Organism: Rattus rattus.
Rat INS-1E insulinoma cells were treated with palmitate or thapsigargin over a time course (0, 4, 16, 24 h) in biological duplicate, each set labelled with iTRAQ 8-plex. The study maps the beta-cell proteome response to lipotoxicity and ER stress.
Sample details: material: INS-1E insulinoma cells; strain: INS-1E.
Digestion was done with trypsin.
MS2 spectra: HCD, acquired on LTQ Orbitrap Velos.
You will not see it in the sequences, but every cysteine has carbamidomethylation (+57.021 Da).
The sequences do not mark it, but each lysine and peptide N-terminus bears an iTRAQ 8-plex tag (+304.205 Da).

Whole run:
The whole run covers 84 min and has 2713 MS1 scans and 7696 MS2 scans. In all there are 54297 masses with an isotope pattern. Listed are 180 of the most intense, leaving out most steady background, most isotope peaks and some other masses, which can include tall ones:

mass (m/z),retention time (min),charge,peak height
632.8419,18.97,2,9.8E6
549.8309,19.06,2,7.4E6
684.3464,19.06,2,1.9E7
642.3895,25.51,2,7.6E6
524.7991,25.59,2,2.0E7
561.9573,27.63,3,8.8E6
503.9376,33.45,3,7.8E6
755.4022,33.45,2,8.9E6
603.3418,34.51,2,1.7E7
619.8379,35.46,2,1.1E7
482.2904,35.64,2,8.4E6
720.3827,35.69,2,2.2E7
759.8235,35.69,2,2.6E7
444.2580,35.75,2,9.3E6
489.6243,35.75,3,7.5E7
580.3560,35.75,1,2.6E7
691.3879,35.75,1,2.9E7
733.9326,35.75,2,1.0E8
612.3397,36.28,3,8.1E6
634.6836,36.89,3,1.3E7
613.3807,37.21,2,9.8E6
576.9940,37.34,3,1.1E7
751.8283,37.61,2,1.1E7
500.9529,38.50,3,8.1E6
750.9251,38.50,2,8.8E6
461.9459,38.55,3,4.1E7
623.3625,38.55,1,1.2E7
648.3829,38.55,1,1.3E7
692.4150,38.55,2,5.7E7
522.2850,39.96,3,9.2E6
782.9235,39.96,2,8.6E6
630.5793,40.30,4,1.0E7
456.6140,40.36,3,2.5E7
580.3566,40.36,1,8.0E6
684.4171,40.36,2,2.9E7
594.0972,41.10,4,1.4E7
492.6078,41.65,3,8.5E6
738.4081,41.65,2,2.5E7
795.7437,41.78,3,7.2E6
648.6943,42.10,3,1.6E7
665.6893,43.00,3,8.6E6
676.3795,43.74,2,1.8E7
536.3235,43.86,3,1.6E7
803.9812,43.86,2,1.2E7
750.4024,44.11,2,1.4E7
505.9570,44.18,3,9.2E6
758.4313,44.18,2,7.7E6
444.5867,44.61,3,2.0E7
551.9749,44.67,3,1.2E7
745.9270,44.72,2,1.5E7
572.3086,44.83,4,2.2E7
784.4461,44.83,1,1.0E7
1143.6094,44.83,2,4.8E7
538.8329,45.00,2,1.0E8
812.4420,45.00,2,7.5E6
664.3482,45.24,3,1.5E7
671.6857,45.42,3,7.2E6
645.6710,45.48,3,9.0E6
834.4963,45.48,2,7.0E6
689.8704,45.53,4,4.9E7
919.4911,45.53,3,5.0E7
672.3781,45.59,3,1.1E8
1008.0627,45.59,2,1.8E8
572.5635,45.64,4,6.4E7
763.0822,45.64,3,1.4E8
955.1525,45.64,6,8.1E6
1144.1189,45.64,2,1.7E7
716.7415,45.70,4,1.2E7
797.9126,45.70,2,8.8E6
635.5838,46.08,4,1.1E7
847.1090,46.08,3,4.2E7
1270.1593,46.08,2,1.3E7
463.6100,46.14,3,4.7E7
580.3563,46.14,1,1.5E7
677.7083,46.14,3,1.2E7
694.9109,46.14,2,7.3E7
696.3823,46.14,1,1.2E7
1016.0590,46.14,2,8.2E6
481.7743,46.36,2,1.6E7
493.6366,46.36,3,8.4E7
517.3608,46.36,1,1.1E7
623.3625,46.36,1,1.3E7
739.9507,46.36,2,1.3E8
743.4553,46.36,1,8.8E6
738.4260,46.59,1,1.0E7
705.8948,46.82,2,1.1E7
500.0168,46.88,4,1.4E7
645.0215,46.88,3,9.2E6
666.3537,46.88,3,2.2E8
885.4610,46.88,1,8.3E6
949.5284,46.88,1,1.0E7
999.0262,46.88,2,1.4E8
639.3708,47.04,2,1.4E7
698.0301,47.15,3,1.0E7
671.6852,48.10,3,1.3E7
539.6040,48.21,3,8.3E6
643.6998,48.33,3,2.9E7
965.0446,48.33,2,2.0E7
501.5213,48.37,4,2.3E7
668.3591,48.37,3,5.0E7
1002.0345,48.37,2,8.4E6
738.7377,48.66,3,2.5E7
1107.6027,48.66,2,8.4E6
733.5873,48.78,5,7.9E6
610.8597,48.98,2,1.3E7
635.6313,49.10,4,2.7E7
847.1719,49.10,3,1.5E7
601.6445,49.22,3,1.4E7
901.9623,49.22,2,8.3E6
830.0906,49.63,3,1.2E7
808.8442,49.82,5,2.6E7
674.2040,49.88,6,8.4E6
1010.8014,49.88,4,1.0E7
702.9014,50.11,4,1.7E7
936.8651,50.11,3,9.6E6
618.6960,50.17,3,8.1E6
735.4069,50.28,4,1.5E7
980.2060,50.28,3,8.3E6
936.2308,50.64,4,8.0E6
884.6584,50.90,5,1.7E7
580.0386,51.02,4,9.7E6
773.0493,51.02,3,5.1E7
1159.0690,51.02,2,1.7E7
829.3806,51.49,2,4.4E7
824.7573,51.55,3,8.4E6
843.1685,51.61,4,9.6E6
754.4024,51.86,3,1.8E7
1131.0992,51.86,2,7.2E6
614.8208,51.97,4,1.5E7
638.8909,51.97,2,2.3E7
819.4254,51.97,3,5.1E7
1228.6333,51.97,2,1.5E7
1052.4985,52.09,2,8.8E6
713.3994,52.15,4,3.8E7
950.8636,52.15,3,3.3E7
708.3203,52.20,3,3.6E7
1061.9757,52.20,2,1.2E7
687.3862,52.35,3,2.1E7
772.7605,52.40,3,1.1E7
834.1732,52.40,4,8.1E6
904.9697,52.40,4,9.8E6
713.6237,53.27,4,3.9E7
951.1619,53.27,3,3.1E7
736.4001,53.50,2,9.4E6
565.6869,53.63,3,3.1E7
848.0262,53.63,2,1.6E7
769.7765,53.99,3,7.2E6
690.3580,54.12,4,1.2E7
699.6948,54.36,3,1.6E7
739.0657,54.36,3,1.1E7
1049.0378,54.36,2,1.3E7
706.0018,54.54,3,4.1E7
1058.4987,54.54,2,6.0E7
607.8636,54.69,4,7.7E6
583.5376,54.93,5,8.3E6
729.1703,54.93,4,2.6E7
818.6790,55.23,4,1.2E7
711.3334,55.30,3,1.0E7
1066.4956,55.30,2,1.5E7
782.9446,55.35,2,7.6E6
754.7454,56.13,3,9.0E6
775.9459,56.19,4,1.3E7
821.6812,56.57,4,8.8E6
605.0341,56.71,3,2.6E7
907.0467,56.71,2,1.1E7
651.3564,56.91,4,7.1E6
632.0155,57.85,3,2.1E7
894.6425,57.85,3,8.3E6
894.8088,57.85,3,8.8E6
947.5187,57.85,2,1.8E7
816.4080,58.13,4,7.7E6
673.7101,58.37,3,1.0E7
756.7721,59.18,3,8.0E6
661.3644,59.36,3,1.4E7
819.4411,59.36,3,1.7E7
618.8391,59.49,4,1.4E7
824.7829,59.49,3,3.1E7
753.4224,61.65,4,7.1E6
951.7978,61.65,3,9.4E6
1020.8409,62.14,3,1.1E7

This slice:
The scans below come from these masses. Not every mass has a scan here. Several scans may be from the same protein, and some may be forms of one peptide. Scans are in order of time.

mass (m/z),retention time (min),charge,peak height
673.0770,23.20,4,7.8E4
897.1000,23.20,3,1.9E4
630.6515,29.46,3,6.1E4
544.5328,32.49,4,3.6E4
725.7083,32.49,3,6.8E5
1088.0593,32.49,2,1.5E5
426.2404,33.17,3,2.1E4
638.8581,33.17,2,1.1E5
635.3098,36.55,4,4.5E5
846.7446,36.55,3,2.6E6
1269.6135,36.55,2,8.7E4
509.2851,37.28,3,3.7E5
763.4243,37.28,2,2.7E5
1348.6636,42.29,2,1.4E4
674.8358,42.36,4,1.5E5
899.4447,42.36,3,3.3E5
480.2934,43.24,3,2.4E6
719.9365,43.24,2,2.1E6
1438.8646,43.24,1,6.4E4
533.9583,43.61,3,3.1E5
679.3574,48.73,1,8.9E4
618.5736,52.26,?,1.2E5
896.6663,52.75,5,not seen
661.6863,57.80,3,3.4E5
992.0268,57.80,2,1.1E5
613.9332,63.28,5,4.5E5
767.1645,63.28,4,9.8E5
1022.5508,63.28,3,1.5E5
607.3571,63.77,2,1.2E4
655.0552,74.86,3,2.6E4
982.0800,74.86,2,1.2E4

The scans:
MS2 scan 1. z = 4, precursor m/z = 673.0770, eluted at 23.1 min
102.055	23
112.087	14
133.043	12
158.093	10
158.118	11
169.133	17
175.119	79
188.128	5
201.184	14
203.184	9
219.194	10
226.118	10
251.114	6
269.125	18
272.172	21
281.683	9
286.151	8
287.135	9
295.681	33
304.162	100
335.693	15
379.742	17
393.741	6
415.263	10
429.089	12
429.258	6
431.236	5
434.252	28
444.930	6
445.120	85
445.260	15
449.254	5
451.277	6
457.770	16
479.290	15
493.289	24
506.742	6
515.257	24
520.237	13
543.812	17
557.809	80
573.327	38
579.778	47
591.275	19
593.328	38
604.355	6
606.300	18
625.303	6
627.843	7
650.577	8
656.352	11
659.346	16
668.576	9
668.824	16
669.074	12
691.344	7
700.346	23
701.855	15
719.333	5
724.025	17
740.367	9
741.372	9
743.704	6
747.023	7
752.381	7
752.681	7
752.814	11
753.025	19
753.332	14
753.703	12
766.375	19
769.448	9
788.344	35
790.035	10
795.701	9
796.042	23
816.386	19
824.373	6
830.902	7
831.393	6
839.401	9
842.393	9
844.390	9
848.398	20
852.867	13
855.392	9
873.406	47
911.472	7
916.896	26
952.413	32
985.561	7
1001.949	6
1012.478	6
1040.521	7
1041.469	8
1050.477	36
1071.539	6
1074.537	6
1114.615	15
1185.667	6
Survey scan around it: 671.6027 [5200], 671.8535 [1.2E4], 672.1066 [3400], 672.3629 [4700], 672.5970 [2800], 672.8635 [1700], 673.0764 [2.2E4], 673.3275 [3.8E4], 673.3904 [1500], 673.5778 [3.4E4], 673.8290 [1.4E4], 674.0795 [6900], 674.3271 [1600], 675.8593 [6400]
Sequences that fit:
1. ERPVAGAEACGEERGPQASEER	99%
Protein: Centromere protein H (Cenph, F1M389, Rattus norvegicus)
Peak labels:
imm. E	102.055
imm. R-NH3	112.087
imm. C(cam)	133.043
y1-NH3+	158.093
y1+	175.119
internal PQ	226.118
y2-H2O+	286.151
y2-NH3+	287.135
b2++	295.681
y2+	304.162
b3-NH3++	335.693
b4++	393.741
b5++	429.258
b1+	434.252
b6-NH3++	449.254
b6++	457.770
b7++	493.289
y9-NH3++	506.742
y9++	515.257
y4+	520.237
b8++	557.809
b2-NH3+	573.327
y10++	579.778
y5+	591.275
b9++	593.328
b14+++	606.300
b15+++	625.303
prec-H2O++++	668.576
prec-NH3++++	668.824
prec-NH3++++ M+1	669.074
b17+++	700.346
b11++	701.855
y6+	719.333
b18+++	724.025
y21+++	752.681
y13++	752.814
b19+++	753.025
b12++	766.375
b4-NH3+	769.448
y14++	788.344
b20+++	796.042
y7+	816.386
b13++	830.902
b13++ M+1	831.393
y15++	852.867
y8-H2O+	855.392
y8+	873.406
y17++	916.896
y18++	952.413
b7+	985.561
y19++	1001.949
y9-NH3+	1012.478
y20++	1050.477
b8+	1114.615
b9+	1185.667

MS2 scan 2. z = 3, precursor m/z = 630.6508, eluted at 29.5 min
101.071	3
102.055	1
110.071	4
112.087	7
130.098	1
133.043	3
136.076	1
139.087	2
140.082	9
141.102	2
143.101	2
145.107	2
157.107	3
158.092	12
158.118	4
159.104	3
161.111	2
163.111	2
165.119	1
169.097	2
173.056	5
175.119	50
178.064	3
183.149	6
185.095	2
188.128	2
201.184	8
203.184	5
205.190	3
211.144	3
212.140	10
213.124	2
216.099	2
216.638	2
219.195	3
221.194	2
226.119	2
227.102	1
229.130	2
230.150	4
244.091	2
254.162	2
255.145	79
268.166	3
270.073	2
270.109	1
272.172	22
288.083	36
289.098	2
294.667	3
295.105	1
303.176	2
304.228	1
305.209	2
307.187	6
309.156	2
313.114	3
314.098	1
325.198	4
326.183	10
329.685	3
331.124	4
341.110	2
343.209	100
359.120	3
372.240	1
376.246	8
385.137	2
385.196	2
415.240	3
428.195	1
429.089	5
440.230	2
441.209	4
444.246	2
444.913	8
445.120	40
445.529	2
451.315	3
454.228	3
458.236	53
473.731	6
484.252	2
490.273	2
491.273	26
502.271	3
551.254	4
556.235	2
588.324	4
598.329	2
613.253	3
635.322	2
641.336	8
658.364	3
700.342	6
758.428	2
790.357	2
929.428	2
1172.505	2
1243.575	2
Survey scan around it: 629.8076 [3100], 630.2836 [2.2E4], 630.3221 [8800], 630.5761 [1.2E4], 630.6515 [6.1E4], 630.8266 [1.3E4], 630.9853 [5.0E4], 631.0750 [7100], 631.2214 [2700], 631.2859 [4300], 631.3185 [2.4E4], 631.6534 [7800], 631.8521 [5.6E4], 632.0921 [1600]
Sequences that fit:
1. ADPLGADCQPETRR	90%
Protein: Heparan-alpha-glucosaminide N-acetyltransferase (Hgsnat, A0A8I5ZT54, Rattus norvegicus)
Peak labels:
imm. Q	101.071
imm. E	102.055
imm. R-NH3	112.087
imm. C(cam)	133.043
y1-H2O+	157.107
y1-NH3+	158.092
y1+	175.119
y3++	216.638
intact tag	305.209
y5++	329.685
b1+	376.246
y6-NH3++	385.196
y3-NH3+	415.240
y7++	473.731
b2+	491.273
b3+	588.324
y5-NH3+	641.336
y5+	658.364
y12++	700.342
b5+	758.428
y7-NH3+	929.428
y10-NH3+	1172.505

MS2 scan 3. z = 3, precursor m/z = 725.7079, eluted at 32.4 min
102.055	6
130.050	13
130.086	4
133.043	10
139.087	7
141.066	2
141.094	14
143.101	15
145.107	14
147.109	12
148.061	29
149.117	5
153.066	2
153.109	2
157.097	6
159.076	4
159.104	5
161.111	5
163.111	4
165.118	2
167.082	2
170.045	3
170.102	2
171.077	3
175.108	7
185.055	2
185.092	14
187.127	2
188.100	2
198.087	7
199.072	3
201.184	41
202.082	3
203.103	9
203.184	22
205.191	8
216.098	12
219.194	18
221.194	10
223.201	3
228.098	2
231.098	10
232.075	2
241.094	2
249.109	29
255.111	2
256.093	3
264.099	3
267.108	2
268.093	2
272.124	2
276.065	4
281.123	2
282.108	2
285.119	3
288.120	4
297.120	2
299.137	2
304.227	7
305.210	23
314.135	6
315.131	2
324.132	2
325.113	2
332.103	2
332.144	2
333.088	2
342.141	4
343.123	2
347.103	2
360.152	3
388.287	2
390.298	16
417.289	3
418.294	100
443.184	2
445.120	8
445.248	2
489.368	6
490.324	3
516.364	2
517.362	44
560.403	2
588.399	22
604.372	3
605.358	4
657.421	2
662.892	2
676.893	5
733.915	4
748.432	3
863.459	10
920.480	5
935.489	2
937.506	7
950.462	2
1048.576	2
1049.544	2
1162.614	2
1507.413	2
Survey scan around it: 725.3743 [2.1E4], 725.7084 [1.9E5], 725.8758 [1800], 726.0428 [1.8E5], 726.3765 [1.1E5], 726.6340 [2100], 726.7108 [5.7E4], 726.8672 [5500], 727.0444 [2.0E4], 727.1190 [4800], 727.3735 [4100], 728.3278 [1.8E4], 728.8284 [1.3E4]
Sequences that fit:
1. IVACDGKNTGSNTTE	99%
Protein: Transcription initiation factor IIA subunit 2 (Gtf2a2, O08950, Rattus norvegicus)
Peak labels:
imm. E	102.055
y1-H2O+	130.050
imm. C(cam)	133.043
internal TG-H2O	141.066
y1+	148.061
internal TG	159.076
internal TT-CO	175.108
internal TT-H2O	185.092
internal NT-CO	188.100
internal NT-H2O	198.087
internal SN	202.082
internal TT	203.103
internal NT	216.098
y2-H2O+	231.098
internal AC	232.075
y2+	249.109
internal CD	276.065
intact tag	305.210
y3-H2O+	332.144
internal CDG	333.088
internal ACD	347.103
internal NTGS	360.152
a1+	390.298
b1+	418.294
a2+	489.368
internal GK	490.324
b2+	517.362
a3+	560.403
b3+	588.399
internal GKN	604.372
internal DGK	605.358
b7++	676.893
b8++	733.915
b4+	748.432
b5+	863.459
b6+	920.480

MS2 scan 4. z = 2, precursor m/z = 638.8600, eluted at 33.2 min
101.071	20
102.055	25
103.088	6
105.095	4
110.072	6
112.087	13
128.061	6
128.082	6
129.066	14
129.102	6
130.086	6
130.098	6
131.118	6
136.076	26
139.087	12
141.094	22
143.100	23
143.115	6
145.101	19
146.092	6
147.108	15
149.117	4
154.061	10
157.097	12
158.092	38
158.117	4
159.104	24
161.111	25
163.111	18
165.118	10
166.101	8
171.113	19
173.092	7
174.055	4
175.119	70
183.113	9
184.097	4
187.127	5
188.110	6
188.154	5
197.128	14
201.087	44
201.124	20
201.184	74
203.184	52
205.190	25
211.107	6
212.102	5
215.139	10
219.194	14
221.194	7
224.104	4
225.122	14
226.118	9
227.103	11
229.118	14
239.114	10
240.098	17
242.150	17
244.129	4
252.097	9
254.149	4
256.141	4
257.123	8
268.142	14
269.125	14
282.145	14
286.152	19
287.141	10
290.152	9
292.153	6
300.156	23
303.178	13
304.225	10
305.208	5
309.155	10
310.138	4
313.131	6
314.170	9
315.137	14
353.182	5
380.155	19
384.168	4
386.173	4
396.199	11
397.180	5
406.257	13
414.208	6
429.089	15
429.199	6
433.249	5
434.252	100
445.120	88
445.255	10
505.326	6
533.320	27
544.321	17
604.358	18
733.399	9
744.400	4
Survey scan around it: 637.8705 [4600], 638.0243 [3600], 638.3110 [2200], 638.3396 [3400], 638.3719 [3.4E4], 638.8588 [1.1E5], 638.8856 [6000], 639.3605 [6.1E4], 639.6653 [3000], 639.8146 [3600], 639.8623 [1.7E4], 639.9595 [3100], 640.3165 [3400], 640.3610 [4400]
Sequences that fit:
1. EVAELQQR	99%
Protein: Hook microtubule-tethering protein 2 (Hook2, A0ABK0LU36, Rattus norvegicus)
Peak labels:
imm. Q	101.071
imm. E	102.055
imm. R-NH3	112.087
y1-NH3+	158.092
y1+	175.119
internal VAE-H2O	282.145
y2-NH3+	286.152
internal VAE	300.156
y2+	303.178
intact tag	305.208
internal AEL	314.170
a1+	406.257
y3-NH3+	414.208
b1+	434.252
a2+	505.326
b2+	533.320
y4+	544.321
b3+	604.358
b4+	733.399
y6+	744.400

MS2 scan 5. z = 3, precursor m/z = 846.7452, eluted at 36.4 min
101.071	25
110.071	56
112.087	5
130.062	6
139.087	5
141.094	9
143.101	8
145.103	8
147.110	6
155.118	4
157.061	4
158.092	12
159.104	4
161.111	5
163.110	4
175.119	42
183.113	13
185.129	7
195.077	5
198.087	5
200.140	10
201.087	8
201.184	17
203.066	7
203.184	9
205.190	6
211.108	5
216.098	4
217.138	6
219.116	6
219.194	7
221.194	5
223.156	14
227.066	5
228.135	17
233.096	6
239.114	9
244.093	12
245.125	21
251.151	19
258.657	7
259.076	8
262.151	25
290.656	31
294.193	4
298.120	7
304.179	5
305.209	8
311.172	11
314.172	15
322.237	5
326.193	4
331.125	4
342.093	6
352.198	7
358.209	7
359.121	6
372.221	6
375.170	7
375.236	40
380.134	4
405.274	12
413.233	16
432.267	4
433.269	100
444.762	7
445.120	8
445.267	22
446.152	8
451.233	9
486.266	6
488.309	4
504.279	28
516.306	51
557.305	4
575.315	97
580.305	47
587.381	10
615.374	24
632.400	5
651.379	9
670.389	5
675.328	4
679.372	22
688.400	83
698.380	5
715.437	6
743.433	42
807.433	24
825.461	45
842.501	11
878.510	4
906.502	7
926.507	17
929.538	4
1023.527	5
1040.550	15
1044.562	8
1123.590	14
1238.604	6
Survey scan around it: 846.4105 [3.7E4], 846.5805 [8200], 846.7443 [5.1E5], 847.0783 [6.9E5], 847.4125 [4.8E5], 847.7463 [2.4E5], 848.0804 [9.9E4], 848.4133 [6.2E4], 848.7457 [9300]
Sequences that fit:
1. QM(+15.99)VQVSDQDM(+15.99)NTHLAEISR	99%
Protein: Plexin-B2 (Plxnb2, A6K7K6, Rattus norvegicus)
Peak labels:
imm. Q	101.071
imm. H	110.071
imm. R-NH3	112.087
y1-NH3+	158.092
y1+	175.119
internal LA	185.129
internal NT-H2O	198.087
internal VQ-CO	200.140
internal AE	201.087
internal SD	203.066
internal NT	216.098
internal HL-CO	223.156
internal VQ	228.135
internal TH	239.114
internal DQ	244.093
y2-NH3+	245.125
internal HL	251.151
y2+	262.151
intact tag	305.209
internal LAE	314.172
internal SDQ	331.125
internal THL	352.198
y3-NH3+	358.209
internal DQD	359.121
internal M(+15.99)VQ	375.170
y3+	375.236
a1+	405.274
y7++	413.233
b1+	433.269
internal SDQD	446.152
internal HLAE	451.233
y4-H2O+	486.266
y4+	504.279
b2-CH4SO+	516.306
y5-H2O+	557.305
y5+	575.315
b2+	580.305
b3-CH4SO+	615.374
a3+	651.379
y6-H2O+	670.389
b3+	679.372
y6+	688.400
b4-CH4SO+	743.433
b4+	807.433
y7+	825.461
b5-CH4SO+	842.501
a5+	878.510
b5+	906.502
y8+	926.507
b6-CH4SO+	929.538
y9-NH3+	1023.527
y9+	1040.550
b7-CH4SO+	1044.562
y10-CH4SO+	1123.590
y11-CH4SO+	1238.604

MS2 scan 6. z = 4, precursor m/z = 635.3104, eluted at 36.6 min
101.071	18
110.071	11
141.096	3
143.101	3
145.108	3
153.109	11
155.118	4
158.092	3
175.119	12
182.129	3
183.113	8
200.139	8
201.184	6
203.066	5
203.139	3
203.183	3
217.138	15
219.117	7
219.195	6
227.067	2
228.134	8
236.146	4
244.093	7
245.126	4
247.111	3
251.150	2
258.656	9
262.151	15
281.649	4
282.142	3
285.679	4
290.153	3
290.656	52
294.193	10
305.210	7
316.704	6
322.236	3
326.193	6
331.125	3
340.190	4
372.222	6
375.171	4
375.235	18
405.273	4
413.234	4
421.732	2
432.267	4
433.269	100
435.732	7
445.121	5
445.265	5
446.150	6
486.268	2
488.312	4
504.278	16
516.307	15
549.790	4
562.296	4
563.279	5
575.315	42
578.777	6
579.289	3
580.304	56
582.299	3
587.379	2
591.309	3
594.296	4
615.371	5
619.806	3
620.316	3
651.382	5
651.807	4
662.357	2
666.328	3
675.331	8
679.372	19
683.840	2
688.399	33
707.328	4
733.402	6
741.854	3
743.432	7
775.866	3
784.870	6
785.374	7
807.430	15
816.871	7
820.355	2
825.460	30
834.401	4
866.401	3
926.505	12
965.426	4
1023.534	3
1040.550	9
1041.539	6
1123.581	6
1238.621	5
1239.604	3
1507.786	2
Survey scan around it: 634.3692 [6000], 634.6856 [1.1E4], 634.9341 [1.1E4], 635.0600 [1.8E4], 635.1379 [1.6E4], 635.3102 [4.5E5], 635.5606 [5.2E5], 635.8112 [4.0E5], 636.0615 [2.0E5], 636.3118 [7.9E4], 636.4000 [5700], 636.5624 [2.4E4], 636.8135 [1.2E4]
Same neutral mass as scan 5, at another charge and at about the same time. Shared peaks include that scan's y3+, y4+, y5+, y6+, y7+, y7++, y8+ and y9+.
Sequences that fit:
1. QM(+15.99)VQVSDQDM(+15.99)NTHLAEISR	99%
Protein: Plexin-B2 (Plxnb2, A6K7K6, Rattus norvegicus)
Peak labels:
imm. Q	101.071
imm. H	110.071
y1-NH3+	158.092
y1+	175.119
internal VQ-CO	200.139
internal SD	203.066
internal M(+15.99)V-CO	219.117
internal VQ	228.134
internal DQ	244.093
y2-NH3+	245.126
internal M(+15.99)V	247.111
internal HL	251.150
y2+	262.151
intact tag	305.210
internal SDQ	331.125
internal M(+15.99)VQ	375.171
y3+	375.235
a1+	405.273
y7++	413.234
b1+	433.269
internal SDQD	446.150
y4-H2O+	486.268
y4+	504.278
b2-CH4SO+	516.307
b2-H2O+	562.296
b2-NH3+	563.279
y5+	575.315
b2+	580.304
y10++	594.296
b3-CH4SO+	615.371
y11-CH4SO++	619.806
y11-CH4SO++ M+1	620.316
a3+	651.382
y11++	651.807
b3+	679.372
y6+	688.399
y12-NH3++	707.328
b4-CH4SO+	743.432
y14-CH4SO++	784.870
y14-CH4SO++ M+1	785.374
b4+	807.430
y14++	816.871
y7+	825.460
y15-CH4SO++	834.401
y15++	866.401
y8+	926.505
y9+	1040.550
y9+ M+1	1041.539
y10-CH4SO+	1123.581
y11-CH4SO+	1238.621

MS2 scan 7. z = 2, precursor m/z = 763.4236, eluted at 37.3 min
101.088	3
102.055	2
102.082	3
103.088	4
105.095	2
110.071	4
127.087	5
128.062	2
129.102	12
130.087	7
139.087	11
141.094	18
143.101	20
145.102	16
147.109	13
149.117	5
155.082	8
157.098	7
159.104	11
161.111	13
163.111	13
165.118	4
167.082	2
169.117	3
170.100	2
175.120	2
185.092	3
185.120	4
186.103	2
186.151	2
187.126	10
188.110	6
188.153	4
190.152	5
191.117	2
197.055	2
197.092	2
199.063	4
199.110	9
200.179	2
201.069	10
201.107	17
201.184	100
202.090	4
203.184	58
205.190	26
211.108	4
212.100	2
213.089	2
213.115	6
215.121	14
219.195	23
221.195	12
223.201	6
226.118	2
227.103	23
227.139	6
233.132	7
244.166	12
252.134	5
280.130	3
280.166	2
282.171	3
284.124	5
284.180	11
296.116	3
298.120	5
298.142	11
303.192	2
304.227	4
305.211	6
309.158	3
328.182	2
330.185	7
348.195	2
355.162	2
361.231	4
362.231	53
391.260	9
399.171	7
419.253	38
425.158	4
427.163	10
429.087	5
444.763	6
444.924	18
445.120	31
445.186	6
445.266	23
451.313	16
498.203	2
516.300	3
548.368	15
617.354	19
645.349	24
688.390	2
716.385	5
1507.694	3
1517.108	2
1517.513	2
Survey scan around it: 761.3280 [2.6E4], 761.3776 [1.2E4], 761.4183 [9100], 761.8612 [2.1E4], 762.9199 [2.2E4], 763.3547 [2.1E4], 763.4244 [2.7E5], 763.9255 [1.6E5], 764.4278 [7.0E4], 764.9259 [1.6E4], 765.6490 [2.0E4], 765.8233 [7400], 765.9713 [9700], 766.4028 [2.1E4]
Sequences that fit:
1. GGPEAFDPK	99%
Protein: Exocyst complex component 5 (Exoc5, P97878, Rattus norvegicus)
Peak labels:
imm. E	102.055
intact tag	305.211
b1+	362.231
a2+	391.260
b2+	419.253
y1+	451.313
b3+	516.300
y2+	548.368
a4+	617.354
b4+	645.349
a5+	688.390
b5+	716.385

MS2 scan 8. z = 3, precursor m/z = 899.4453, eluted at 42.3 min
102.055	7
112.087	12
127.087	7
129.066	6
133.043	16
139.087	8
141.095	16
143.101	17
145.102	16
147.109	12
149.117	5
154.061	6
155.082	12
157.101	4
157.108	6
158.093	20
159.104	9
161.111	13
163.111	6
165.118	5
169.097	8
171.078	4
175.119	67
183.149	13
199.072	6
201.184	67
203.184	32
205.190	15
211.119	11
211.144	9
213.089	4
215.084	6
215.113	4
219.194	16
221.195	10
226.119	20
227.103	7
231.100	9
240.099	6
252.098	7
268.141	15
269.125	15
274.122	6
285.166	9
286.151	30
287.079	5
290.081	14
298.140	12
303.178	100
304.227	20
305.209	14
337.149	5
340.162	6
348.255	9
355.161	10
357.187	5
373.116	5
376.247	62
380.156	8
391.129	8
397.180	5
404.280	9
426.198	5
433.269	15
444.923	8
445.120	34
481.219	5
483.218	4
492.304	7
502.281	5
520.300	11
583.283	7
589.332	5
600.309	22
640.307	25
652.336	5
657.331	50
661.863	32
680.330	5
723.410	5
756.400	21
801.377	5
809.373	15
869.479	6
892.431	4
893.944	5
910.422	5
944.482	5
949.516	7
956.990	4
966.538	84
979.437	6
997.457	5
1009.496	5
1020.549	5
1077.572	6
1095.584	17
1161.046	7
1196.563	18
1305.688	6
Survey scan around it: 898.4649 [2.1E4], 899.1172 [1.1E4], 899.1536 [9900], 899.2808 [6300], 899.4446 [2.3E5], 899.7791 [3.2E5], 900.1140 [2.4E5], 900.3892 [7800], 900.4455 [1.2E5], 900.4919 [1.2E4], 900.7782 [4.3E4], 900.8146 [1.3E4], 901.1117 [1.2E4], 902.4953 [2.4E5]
Sequences that fit:
1. AGSCETSFTEAREPLVGPAEQR	99%
Protein: RCG20621, isoform CRA_a (Syndig1l, A6JDY1, Rattus norvegicus)
Peak labels:
imm. E	102.055
imm. R-NH3	112.087
internal GP-CO	127.087
imm. C(cam)	133.043
internal GP	155.082
internal VG	157.101
y1-H2O+	157.108
y1-NH3+	158.093
internal PA	169.097
y1+	175.119
internal PL-CO	183.149
internal PL	211.144
internal ET-H2O	213.089
internal GPA	226.119
internal EP	227.103
internal ET	231.100
y2-H2O+	285.166
y2-NH3+	286.151
internal CE	290.081
internal PAE	298.140
y2+	303.178
intact tag	305.209
a1+	348.255
internal GPAE	355.161
internal EAR	357.187
internal CET-H2O	373.116
b1+	376.247
internal CET	391.129
internal PAEQ	426.198
b2+	433.269
a3+	492.304
b3+	520.300
y5-NH3+	583.283
y5+	600.309
y6-NH3+	640.307
a4+	652.336
y6+	657.331
y12++	661.863
b4+	680.330
y7+	756.400
b12++	801.377
b5+	809.373
y8+	869.479
b6+	910.422
y17++	944.482
y9-NH3+	949.516
y9+	966.538
b7-H2O+	979.437
b7+	997.457
y10-H2O+	1077.572
y10+	1095.584
y21++	1161.046
y12-NH3+	1305.688

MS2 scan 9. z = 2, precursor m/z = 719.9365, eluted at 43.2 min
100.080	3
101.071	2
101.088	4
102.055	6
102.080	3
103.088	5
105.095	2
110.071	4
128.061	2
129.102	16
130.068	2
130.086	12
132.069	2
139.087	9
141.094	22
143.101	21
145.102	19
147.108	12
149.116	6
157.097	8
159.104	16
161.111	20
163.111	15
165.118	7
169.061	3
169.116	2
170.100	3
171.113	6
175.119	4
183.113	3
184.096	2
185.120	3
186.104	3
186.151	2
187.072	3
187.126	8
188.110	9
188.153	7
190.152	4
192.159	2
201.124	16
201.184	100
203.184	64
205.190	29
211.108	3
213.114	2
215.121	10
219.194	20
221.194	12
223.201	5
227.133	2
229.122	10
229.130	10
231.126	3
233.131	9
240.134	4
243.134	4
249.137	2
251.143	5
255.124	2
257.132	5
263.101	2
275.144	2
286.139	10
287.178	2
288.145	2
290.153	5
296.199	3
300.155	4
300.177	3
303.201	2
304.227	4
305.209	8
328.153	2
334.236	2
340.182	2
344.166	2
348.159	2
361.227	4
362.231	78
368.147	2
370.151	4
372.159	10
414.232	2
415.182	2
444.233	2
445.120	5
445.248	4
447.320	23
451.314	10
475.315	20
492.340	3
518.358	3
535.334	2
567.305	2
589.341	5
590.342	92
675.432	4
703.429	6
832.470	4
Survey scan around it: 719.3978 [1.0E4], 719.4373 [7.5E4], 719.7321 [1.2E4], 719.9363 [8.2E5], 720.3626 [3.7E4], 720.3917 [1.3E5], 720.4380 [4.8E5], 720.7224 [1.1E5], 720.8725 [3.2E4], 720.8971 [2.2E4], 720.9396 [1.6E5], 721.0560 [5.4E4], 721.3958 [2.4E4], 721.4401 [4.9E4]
Sequences that fit:
1. GLDIEGVK	99%
Protein: Probable ATP-dependent RNA helicase DDX27 (Ddx27, B1H269, Rattus norvegicus)
Peak labels:
imm. E	102.055
internal EGV	286.139
internal IEG	300.155
intact tag	305.209
a1+	334.236
b1+	362.231
internal DIEG	415.182
a2+	447.320
y1+	451.314
b2+	475.315
b3+	590.342
a4+	675.432
b4+	703.429
b5+	832.470

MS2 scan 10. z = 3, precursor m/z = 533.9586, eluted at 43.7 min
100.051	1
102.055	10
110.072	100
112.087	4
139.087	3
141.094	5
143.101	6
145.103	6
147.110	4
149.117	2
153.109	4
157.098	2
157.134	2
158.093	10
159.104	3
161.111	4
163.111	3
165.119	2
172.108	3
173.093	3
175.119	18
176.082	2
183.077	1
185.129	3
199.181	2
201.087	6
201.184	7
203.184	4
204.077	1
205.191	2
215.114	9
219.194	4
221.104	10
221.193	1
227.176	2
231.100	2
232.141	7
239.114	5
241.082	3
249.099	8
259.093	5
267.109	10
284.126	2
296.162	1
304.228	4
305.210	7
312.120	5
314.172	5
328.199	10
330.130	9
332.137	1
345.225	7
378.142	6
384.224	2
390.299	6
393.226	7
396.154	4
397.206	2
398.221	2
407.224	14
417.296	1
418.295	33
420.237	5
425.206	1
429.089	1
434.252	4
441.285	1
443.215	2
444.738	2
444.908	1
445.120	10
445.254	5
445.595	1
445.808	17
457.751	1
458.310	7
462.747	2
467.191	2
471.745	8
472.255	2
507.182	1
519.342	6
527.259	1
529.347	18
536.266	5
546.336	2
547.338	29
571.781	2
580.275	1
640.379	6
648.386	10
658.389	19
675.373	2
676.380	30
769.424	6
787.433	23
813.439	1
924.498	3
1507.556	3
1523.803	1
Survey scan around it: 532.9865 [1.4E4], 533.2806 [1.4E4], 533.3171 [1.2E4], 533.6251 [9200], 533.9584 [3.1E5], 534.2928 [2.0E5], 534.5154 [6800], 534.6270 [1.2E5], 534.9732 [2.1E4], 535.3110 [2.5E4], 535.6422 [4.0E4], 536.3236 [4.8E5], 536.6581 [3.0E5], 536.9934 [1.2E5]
Sequences that fit:
1. LEEHEEALLGR	99%
Protein: Golgin B1 (Golgb1, G3V6A8, Rattus norvegicus)
Peak labels:
imm. E	102.055
imm. H	110.072
imm. R-NH3	112.087
internal AL-CO	157.134
y1-NH3+	158.093
internal EA-CO	173.093
y1+	175.119
internal EA-H2O	183.077
internal AL	185.129
internal LL-CO	199.181
internal EA	201.087
y2-NH3+	215.114
internal LL	227.176
internal EE-CO	231.100
y2+	232.141
internal EH-CO	239.114
internal EE-H2O	241.082
internal EH-H2O	249.099
internal EE	259.093
internal EH	267.109
internal EAL-H2O	296.162
intact tag	305.210
internal EEA-H2O	312.120
internal EAL	314.172
y3-NH3+	328.199
internal EEA	330.130
y3+	345.225
internal EEH-H2O	378.142
a1+	390.299
internal EEH	396.154
b4-H2O++	398.221
b4++	407.224
b1+	418.295
y4-NH3+	441.285
internal EEAL	443.215
y4+	458.310
y8++	462.747
internal HEEA	467.191
b5++	471.745
b5++ M+1	472.255
a2+	519.342
y5+	529.347
b6++	536.266
b2+	547.338
b7++	571.781
y6-H2O+	640.379
a3+	648.386
y6+	658.389
b3+	676.380
y7-H2O+	769.424
y7+	787.433
b4+	813.439
y8+	924.498

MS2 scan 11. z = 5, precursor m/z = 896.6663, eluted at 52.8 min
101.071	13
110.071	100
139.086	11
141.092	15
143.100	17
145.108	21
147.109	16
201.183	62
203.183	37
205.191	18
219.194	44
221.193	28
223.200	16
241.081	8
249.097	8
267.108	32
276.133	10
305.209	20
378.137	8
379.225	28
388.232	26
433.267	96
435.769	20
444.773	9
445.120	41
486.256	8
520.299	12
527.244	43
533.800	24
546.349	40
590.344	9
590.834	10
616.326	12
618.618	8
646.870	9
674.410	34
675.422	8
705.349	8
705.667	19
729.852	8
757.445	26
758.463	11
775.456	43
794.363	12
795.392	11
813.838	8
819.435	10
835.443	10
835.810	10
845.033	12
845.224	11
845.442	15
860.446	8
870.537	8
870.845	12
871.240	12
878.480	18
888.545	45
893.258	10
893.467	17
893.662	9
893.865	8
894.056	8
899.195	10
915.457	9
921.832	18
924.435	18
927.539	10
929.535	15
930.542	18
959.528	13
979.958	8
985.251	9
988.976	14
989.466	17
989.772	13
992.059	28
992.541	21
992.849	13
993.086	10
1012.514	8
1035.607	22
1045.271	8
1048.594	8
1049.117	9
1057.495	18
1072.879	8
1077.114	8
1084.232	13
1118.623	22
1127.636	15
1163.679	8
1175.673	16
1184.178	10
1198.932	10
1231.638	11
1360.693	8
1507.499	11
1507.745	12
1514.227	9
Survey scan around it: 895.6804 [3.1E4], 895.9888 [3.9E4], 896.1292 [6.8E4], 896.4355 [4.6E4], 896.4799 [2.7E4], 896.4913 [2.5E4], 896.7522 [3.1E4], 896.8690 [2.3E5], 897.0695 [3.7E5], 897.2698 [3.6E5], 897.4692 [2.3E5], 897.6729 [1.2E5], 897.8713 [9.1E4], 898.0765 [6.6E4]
Sequences that fit: no reliable match

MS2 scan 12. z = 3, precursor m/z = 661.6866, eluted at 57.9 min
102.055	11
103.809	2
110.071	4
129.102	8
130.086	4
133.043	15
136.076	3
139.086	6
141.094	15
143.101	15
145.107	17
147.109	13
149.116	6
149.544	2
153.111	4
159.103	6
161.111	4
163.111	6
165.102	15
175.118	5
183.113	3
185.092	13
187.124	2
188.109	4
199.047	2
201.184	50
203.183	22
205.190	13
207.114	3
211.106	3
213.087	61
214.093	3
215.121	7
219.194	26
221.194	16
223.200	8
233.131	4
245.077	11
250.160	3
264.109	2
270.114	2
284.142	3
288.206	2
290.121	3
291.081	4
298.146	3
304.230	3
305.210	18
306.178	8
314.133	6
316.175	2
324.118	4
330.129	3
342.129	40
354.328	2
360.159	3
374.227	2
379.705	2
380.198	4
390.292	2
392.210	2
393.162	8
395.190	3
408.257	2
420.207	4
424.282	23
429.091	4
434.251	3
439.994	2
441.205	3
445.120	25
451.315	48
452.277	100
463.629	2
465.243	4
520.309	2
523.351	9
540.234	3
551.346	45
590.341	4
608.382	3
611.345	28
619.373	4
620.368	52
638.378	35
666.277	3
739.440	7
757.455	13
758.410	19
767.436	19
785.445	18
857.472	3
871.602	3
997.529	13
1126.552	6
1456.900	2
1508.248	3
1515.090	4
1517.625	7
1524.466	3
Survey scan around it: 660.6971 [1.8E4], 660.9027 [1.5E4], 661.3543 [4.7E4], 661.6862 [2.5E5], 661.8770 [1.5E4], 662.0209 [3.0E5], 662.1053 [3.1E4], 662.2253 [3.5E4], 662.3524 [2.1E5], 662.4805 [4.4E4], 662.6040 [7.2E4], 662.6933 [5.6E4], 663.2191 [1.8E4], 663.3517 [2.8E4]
Sequences that fit:
1. FVSFPDEVFCK	99%
Protein: Transcription termination factor 3, mitochondrial (Mterf3, Q6P6Q6, Rattus norvegicus)
Peak labels:
imm. E	102.055
imm. C(cam)	133.043
intact tag	305.210
y2++	306.178
internal PDE-H2O	324.118
internal PDE	342.129
internal FPD	360.159
y3++	379.705
a1+	424.282
y1+	451.315
b1+	452.277
a2+	523.351
b2+	551.346
y2+	611.345
b3-H2O+	620.368
b3+	638.378
a4+	757.455
y3+	758.410
b4-H2O+	767.436
b4+	785.445
y4+	857.472
b6+	997.529
b7+	1126.552

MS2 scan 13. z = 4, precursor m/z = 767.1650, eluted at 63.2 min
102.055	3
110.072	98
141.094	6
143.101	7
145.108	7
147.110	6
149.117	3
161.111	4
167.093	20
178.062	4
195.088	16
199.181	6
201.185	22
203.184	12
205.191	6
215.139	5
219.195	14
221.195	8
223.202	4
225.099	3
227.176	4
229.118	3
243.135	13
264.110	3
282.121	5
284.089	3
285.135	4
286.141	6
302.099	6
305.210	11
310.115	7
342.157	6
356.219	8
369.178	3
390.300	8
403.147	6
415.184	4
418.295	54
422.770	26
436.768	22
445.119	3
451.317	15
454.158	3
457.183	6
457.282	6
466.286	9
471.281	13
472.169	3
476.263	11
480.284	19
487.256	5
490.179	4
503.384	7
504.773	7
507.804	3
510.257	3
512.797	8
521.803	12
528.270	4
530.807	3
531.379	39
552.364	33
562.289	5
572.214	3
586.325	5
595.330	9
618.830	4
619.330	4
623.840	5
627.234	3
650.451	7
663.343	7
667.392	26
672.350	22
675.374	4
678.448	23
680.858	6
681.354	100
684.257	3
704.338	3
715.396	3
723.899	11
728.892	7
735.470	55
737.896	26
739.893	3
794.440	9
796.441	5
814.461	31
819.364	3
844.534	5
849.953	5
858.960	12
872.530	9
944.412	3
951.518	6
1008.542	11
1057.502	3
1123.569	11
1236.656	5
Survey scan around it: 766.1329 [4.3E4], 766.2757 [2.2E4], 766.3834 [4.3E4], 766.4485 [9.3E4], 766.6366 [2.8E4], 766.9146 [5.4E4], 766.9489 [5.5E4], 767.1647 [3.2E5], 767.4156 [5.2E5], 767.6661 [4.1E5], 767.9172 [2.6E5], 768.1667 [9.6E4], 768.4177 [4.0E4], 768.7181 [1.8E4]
Sequences that fit:
1. LLFGHSTEGDILELIDGHFDTK	99%
Protein: Enolase-phosphatase E1 (Enoph1, Q5PPH0, Rattus norvegicus)
Peak labels:
imm. E	102.055
imm. H	110.072
internal GH-CO	167.093
internal GH	195.088
internal IL-CO	199.181
internal LE-CO	215.139
internal HS	225.099
internal IL	227.176
internal DI	229.118
internal LE	243.135
internal GHS-H2O	264.110
internal GHS	282.121
internal EGD-H2O	284.089
internal HF	285.135
internal GDI	286.141
internal EGD	302.099
intact tag	305.210
internal DGH	310.115
internal FGH	342.157
internal ILE	356.219
a1+	390.300
internal TEGD	403.147
internal EGDI	415.184
b1+	418.295
b5++	436.768
y1+	451.317
internal DGHF	457.183
b6-H2O++	471.281
y5++	476.263
b6++	480.284
a2+	503.384
y6++	504.773
b7-H2O++	521.803
b7++	530.807
b2+	531.379
y2+	552.364
y7++	562.289
b8-H2O++	586.325
b8++	595.330
y8++	618.830
y8++ M+1	619.330
b9++	623.840
a3+	650.451
y3+	667.392
b10-H2O++	672.350
y9++	675.374
b3+	678.448
b10++	681.354
b11-H2O++	728.892
b4+	735.470
b11++	737.896
y10++	739.893
b12++	794.440
y11++	796.441
y4+	814.461
a5+	844.534
b13-H2O++	849.953
b13++	858.960
b5+	872.530
y5+	951.518
y6+	1008.542
y7+	1123.569
y8+	1236.656

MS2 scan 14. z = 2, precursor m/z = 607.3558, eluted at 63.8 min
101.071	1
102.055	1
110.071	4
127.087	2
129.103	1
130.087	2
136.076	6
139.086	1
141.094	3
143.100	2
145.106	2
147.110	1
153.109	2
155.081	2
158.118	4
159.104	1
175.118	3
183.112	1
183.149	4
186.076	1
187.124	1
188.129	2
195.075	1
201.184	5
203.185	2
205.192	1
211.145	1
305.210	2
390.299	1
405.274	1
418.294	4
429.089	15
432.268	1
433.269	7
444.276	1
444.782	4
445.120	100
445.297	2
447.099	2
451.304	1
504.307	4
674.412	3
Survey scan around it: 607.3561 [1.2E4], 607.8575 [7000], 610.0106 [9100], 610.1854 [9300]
Sequences that fit: unidentified

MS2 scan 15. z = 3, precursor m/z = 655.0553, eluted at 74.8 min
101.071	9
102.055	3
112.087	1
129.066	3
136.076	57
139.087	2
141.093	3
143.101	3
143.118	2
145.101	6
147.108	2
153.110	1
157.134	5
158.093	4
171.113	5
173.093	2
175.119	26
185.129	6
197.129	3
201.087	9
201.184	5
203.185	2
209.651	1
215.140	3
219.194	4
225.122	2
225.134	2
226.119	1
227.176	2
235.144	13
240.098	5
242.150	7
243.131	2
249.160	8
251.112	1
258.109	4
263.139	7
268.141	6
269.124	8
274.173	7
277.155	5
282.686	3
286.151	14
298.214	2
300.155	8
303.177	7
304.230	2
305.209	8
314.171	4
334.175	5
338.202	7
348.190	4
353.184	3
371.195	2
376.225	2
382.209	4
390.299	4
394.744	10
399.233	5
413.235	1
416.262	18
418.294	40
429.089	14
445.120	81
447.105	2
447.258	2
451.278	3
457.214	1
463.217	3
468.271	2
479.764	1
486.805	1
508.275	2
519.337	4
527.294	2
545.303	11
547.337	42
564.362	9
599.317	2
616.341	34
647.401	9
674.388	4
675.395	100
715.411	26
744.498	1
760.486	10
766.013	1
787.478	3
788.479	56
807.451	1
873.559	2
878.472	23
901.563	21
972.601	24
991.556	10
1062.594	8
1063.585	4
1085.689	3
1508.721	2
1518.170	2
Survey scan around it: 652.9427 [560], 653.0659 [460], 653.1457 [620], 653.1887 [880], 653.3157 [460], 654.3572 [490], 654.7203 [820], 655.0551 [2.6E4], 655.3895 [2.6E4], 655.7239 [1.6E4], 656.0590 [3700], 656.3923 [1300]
Sequences that fit:
1. LEQLLALYVAEIQR	99%
Protein: Death domain-associated protein 6 (Daxx, Q8VIB2, Rattus norvegicus)
Peak labels:
imm. Q	101.071
imm. E	102.055
imm. R-NH3	112.087
imm. Y	136.076
internal VA-CO	143.118
internal LA-CO	157.134
y1-NH3+	158.093
internal VA	171.113
internal AE-CO	173.093
y1+	175.119
internal LA	185.129
internal AE	201.087
internal EI-CO	215.140
internal EI-H2O	225.122
internal LL	227.176
internal YV-CO	235.144
internal EQ-H2O	240.098
internal QL	242.150
internal EI	243.131
internal LY-CO	249.160
internal EQ	258.109
internal YV	263.139
internal LY	277.155
y2-NH3+	286.151
internal LLA	298.214
internal VAE	300.155
y2+	303.177
intact tag	305.209
internal AEI	314.171
internal YVA	334.175
internal ALY	348.190
internal EQL-H2O	353.184
internal EQL	371.195
internal LYV	376.225
a1+	390.299
y3-NH3+	399.233
internal VAEI	413.235
y3+	416.262
b1+	418.294
internal ALYV	447.258
internal YVAE	463.217
a2+	519.337
y4-H2O+	527.294
y4+	545.303
b2+	547.337
y5-NH3+	599.317
y5+	616.341
a3+	647.401
b3+	675.395
y6+	715.411
a4+	760.486
b4+	788.479
a5+	873.559
y7+	878.472
b5+	901.563
b6+	972.601
y8+	991.556
y9+	1062.594
y9+ M+1	1063.585
b7+	1085.689

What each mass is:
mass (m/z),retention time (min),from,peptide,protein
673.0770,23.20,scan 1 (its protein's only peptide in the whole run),ERPVAGAEACGEERGPQASEER,Cenph (rests on one peptide)
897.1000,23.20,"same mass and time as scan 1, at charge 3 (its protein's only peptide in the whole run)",ERPVAGAEACGEERGPQASEER,Cenph (rests on one peptide)
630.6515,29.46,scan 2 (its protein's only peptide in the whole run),ADPLGADCQPETRR,Hgsnat (rests on one peptide)
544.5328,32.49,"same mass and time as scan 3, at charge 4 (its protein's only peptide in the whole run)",IVACDGKNTGSNTTE,Gtf2a2 (rests on one peptide)
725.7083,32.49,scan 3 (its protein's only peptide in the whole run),IVACDGKNTGSNTTE,Gtf2a2 (rests on one peptide)
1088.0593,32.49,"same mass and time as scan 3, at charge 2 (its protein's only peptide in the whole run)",IVACDGKNTGSNTTE,Gtf2a2 (rests on one peptide)
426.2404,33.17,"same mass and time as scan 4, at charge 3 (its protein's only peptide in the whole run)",EVAELQQR,Hook2 (rests on one peptide)
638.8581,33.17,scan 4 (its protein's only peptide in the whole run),EVAELQQR,Hook2 (rests on one peptide)
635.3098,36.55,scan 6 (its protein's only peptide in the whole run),QM(+15.99)VQVSDQDM(+15.99)NTHLAEISR,Plxnb2 (rests on one peptide)
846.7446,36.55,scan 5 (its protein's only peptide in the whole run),QM(+15.99)VQVSDQDM(+15.99)NTHLAEISR,Plxnb2 (rests on one peptide)
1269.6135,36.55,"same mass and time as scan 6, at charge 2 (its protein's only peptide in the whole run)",QM(+15.99)VQVSDQDM(+15.99)NTHLAEISR,Plxnb2 (rests on one peptide)
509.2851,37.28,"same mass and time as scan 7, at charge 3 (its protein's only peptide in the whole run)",GGPEAFDPK,Exoc5 (rests on one peptide)
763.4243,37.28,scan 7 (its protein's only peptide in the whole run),GGPEAFDPK,Exoc5 (rests on one peptide)
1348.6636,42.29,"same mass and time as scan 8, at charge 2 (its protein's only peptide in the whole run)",AGSCETSFTEAREPLVGPAEQR,Syndig1l (rests on one peptide)
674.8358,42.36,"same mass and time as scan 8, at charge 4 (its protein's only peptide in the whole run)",AGSCETSFTEAREPLVGPAEQR,Syndig1l (rests on one peptide)
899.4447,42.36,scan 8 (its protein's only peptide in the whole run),AGSCETSFTEAREPLVGPAEQR,Syndig1l (rests on one peptide)
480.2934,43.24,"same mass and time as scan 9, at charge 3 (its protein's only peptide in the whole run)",GLDIEGVK,Ddx27 (rests on one peptide)
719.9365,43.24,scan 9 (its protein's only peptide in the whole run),GLDIEGVK,Ddx27 (rests on one peptide)
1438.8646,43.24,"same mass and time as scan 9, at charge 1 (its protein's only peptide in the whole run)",GLDIEGVK,Ddx27 (rests on one peptide)
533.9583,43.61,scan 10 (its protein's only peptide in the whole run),LEEHEEALLGR,Golgb1 (rests on one peptide)
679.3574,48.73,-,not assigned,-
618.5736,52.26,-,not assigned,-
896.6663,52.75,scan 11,not assigned,-
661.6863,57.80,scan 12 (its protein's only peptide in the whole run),FVSFPDEVFCK,Mterf3 (rests on one peptide)
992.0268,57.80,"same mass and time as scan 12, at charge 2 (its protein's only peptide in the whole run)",FVSFPDEVFCK,Mterf3 (rests on one peptide)
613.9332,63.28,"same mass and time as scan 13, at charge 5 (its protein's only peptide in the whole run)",LLFGHSTEGDILELIDGHFDTK,Enoph1 (rests on one peptide)
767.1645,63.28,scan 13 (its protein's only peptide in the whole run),LLFGHSTEGDILELIDGHFDTK,Enoph1 (rests on one peptide)
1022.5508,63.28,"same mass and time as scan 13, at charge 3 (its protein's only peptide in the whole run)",LLFGHSTEGDILELIDGHFDTK,Enoph1 (rests on one peptide)
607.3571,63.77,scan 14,not assigned,-
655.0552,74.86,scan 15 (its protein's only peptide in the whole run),LEQLLALYVAEIQR,Daxx (rests on one peptide)
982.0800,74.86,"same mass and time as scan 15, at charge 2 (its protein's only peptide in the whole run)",LEQLLALYVAEIQR,Daxx (rests on one peptide)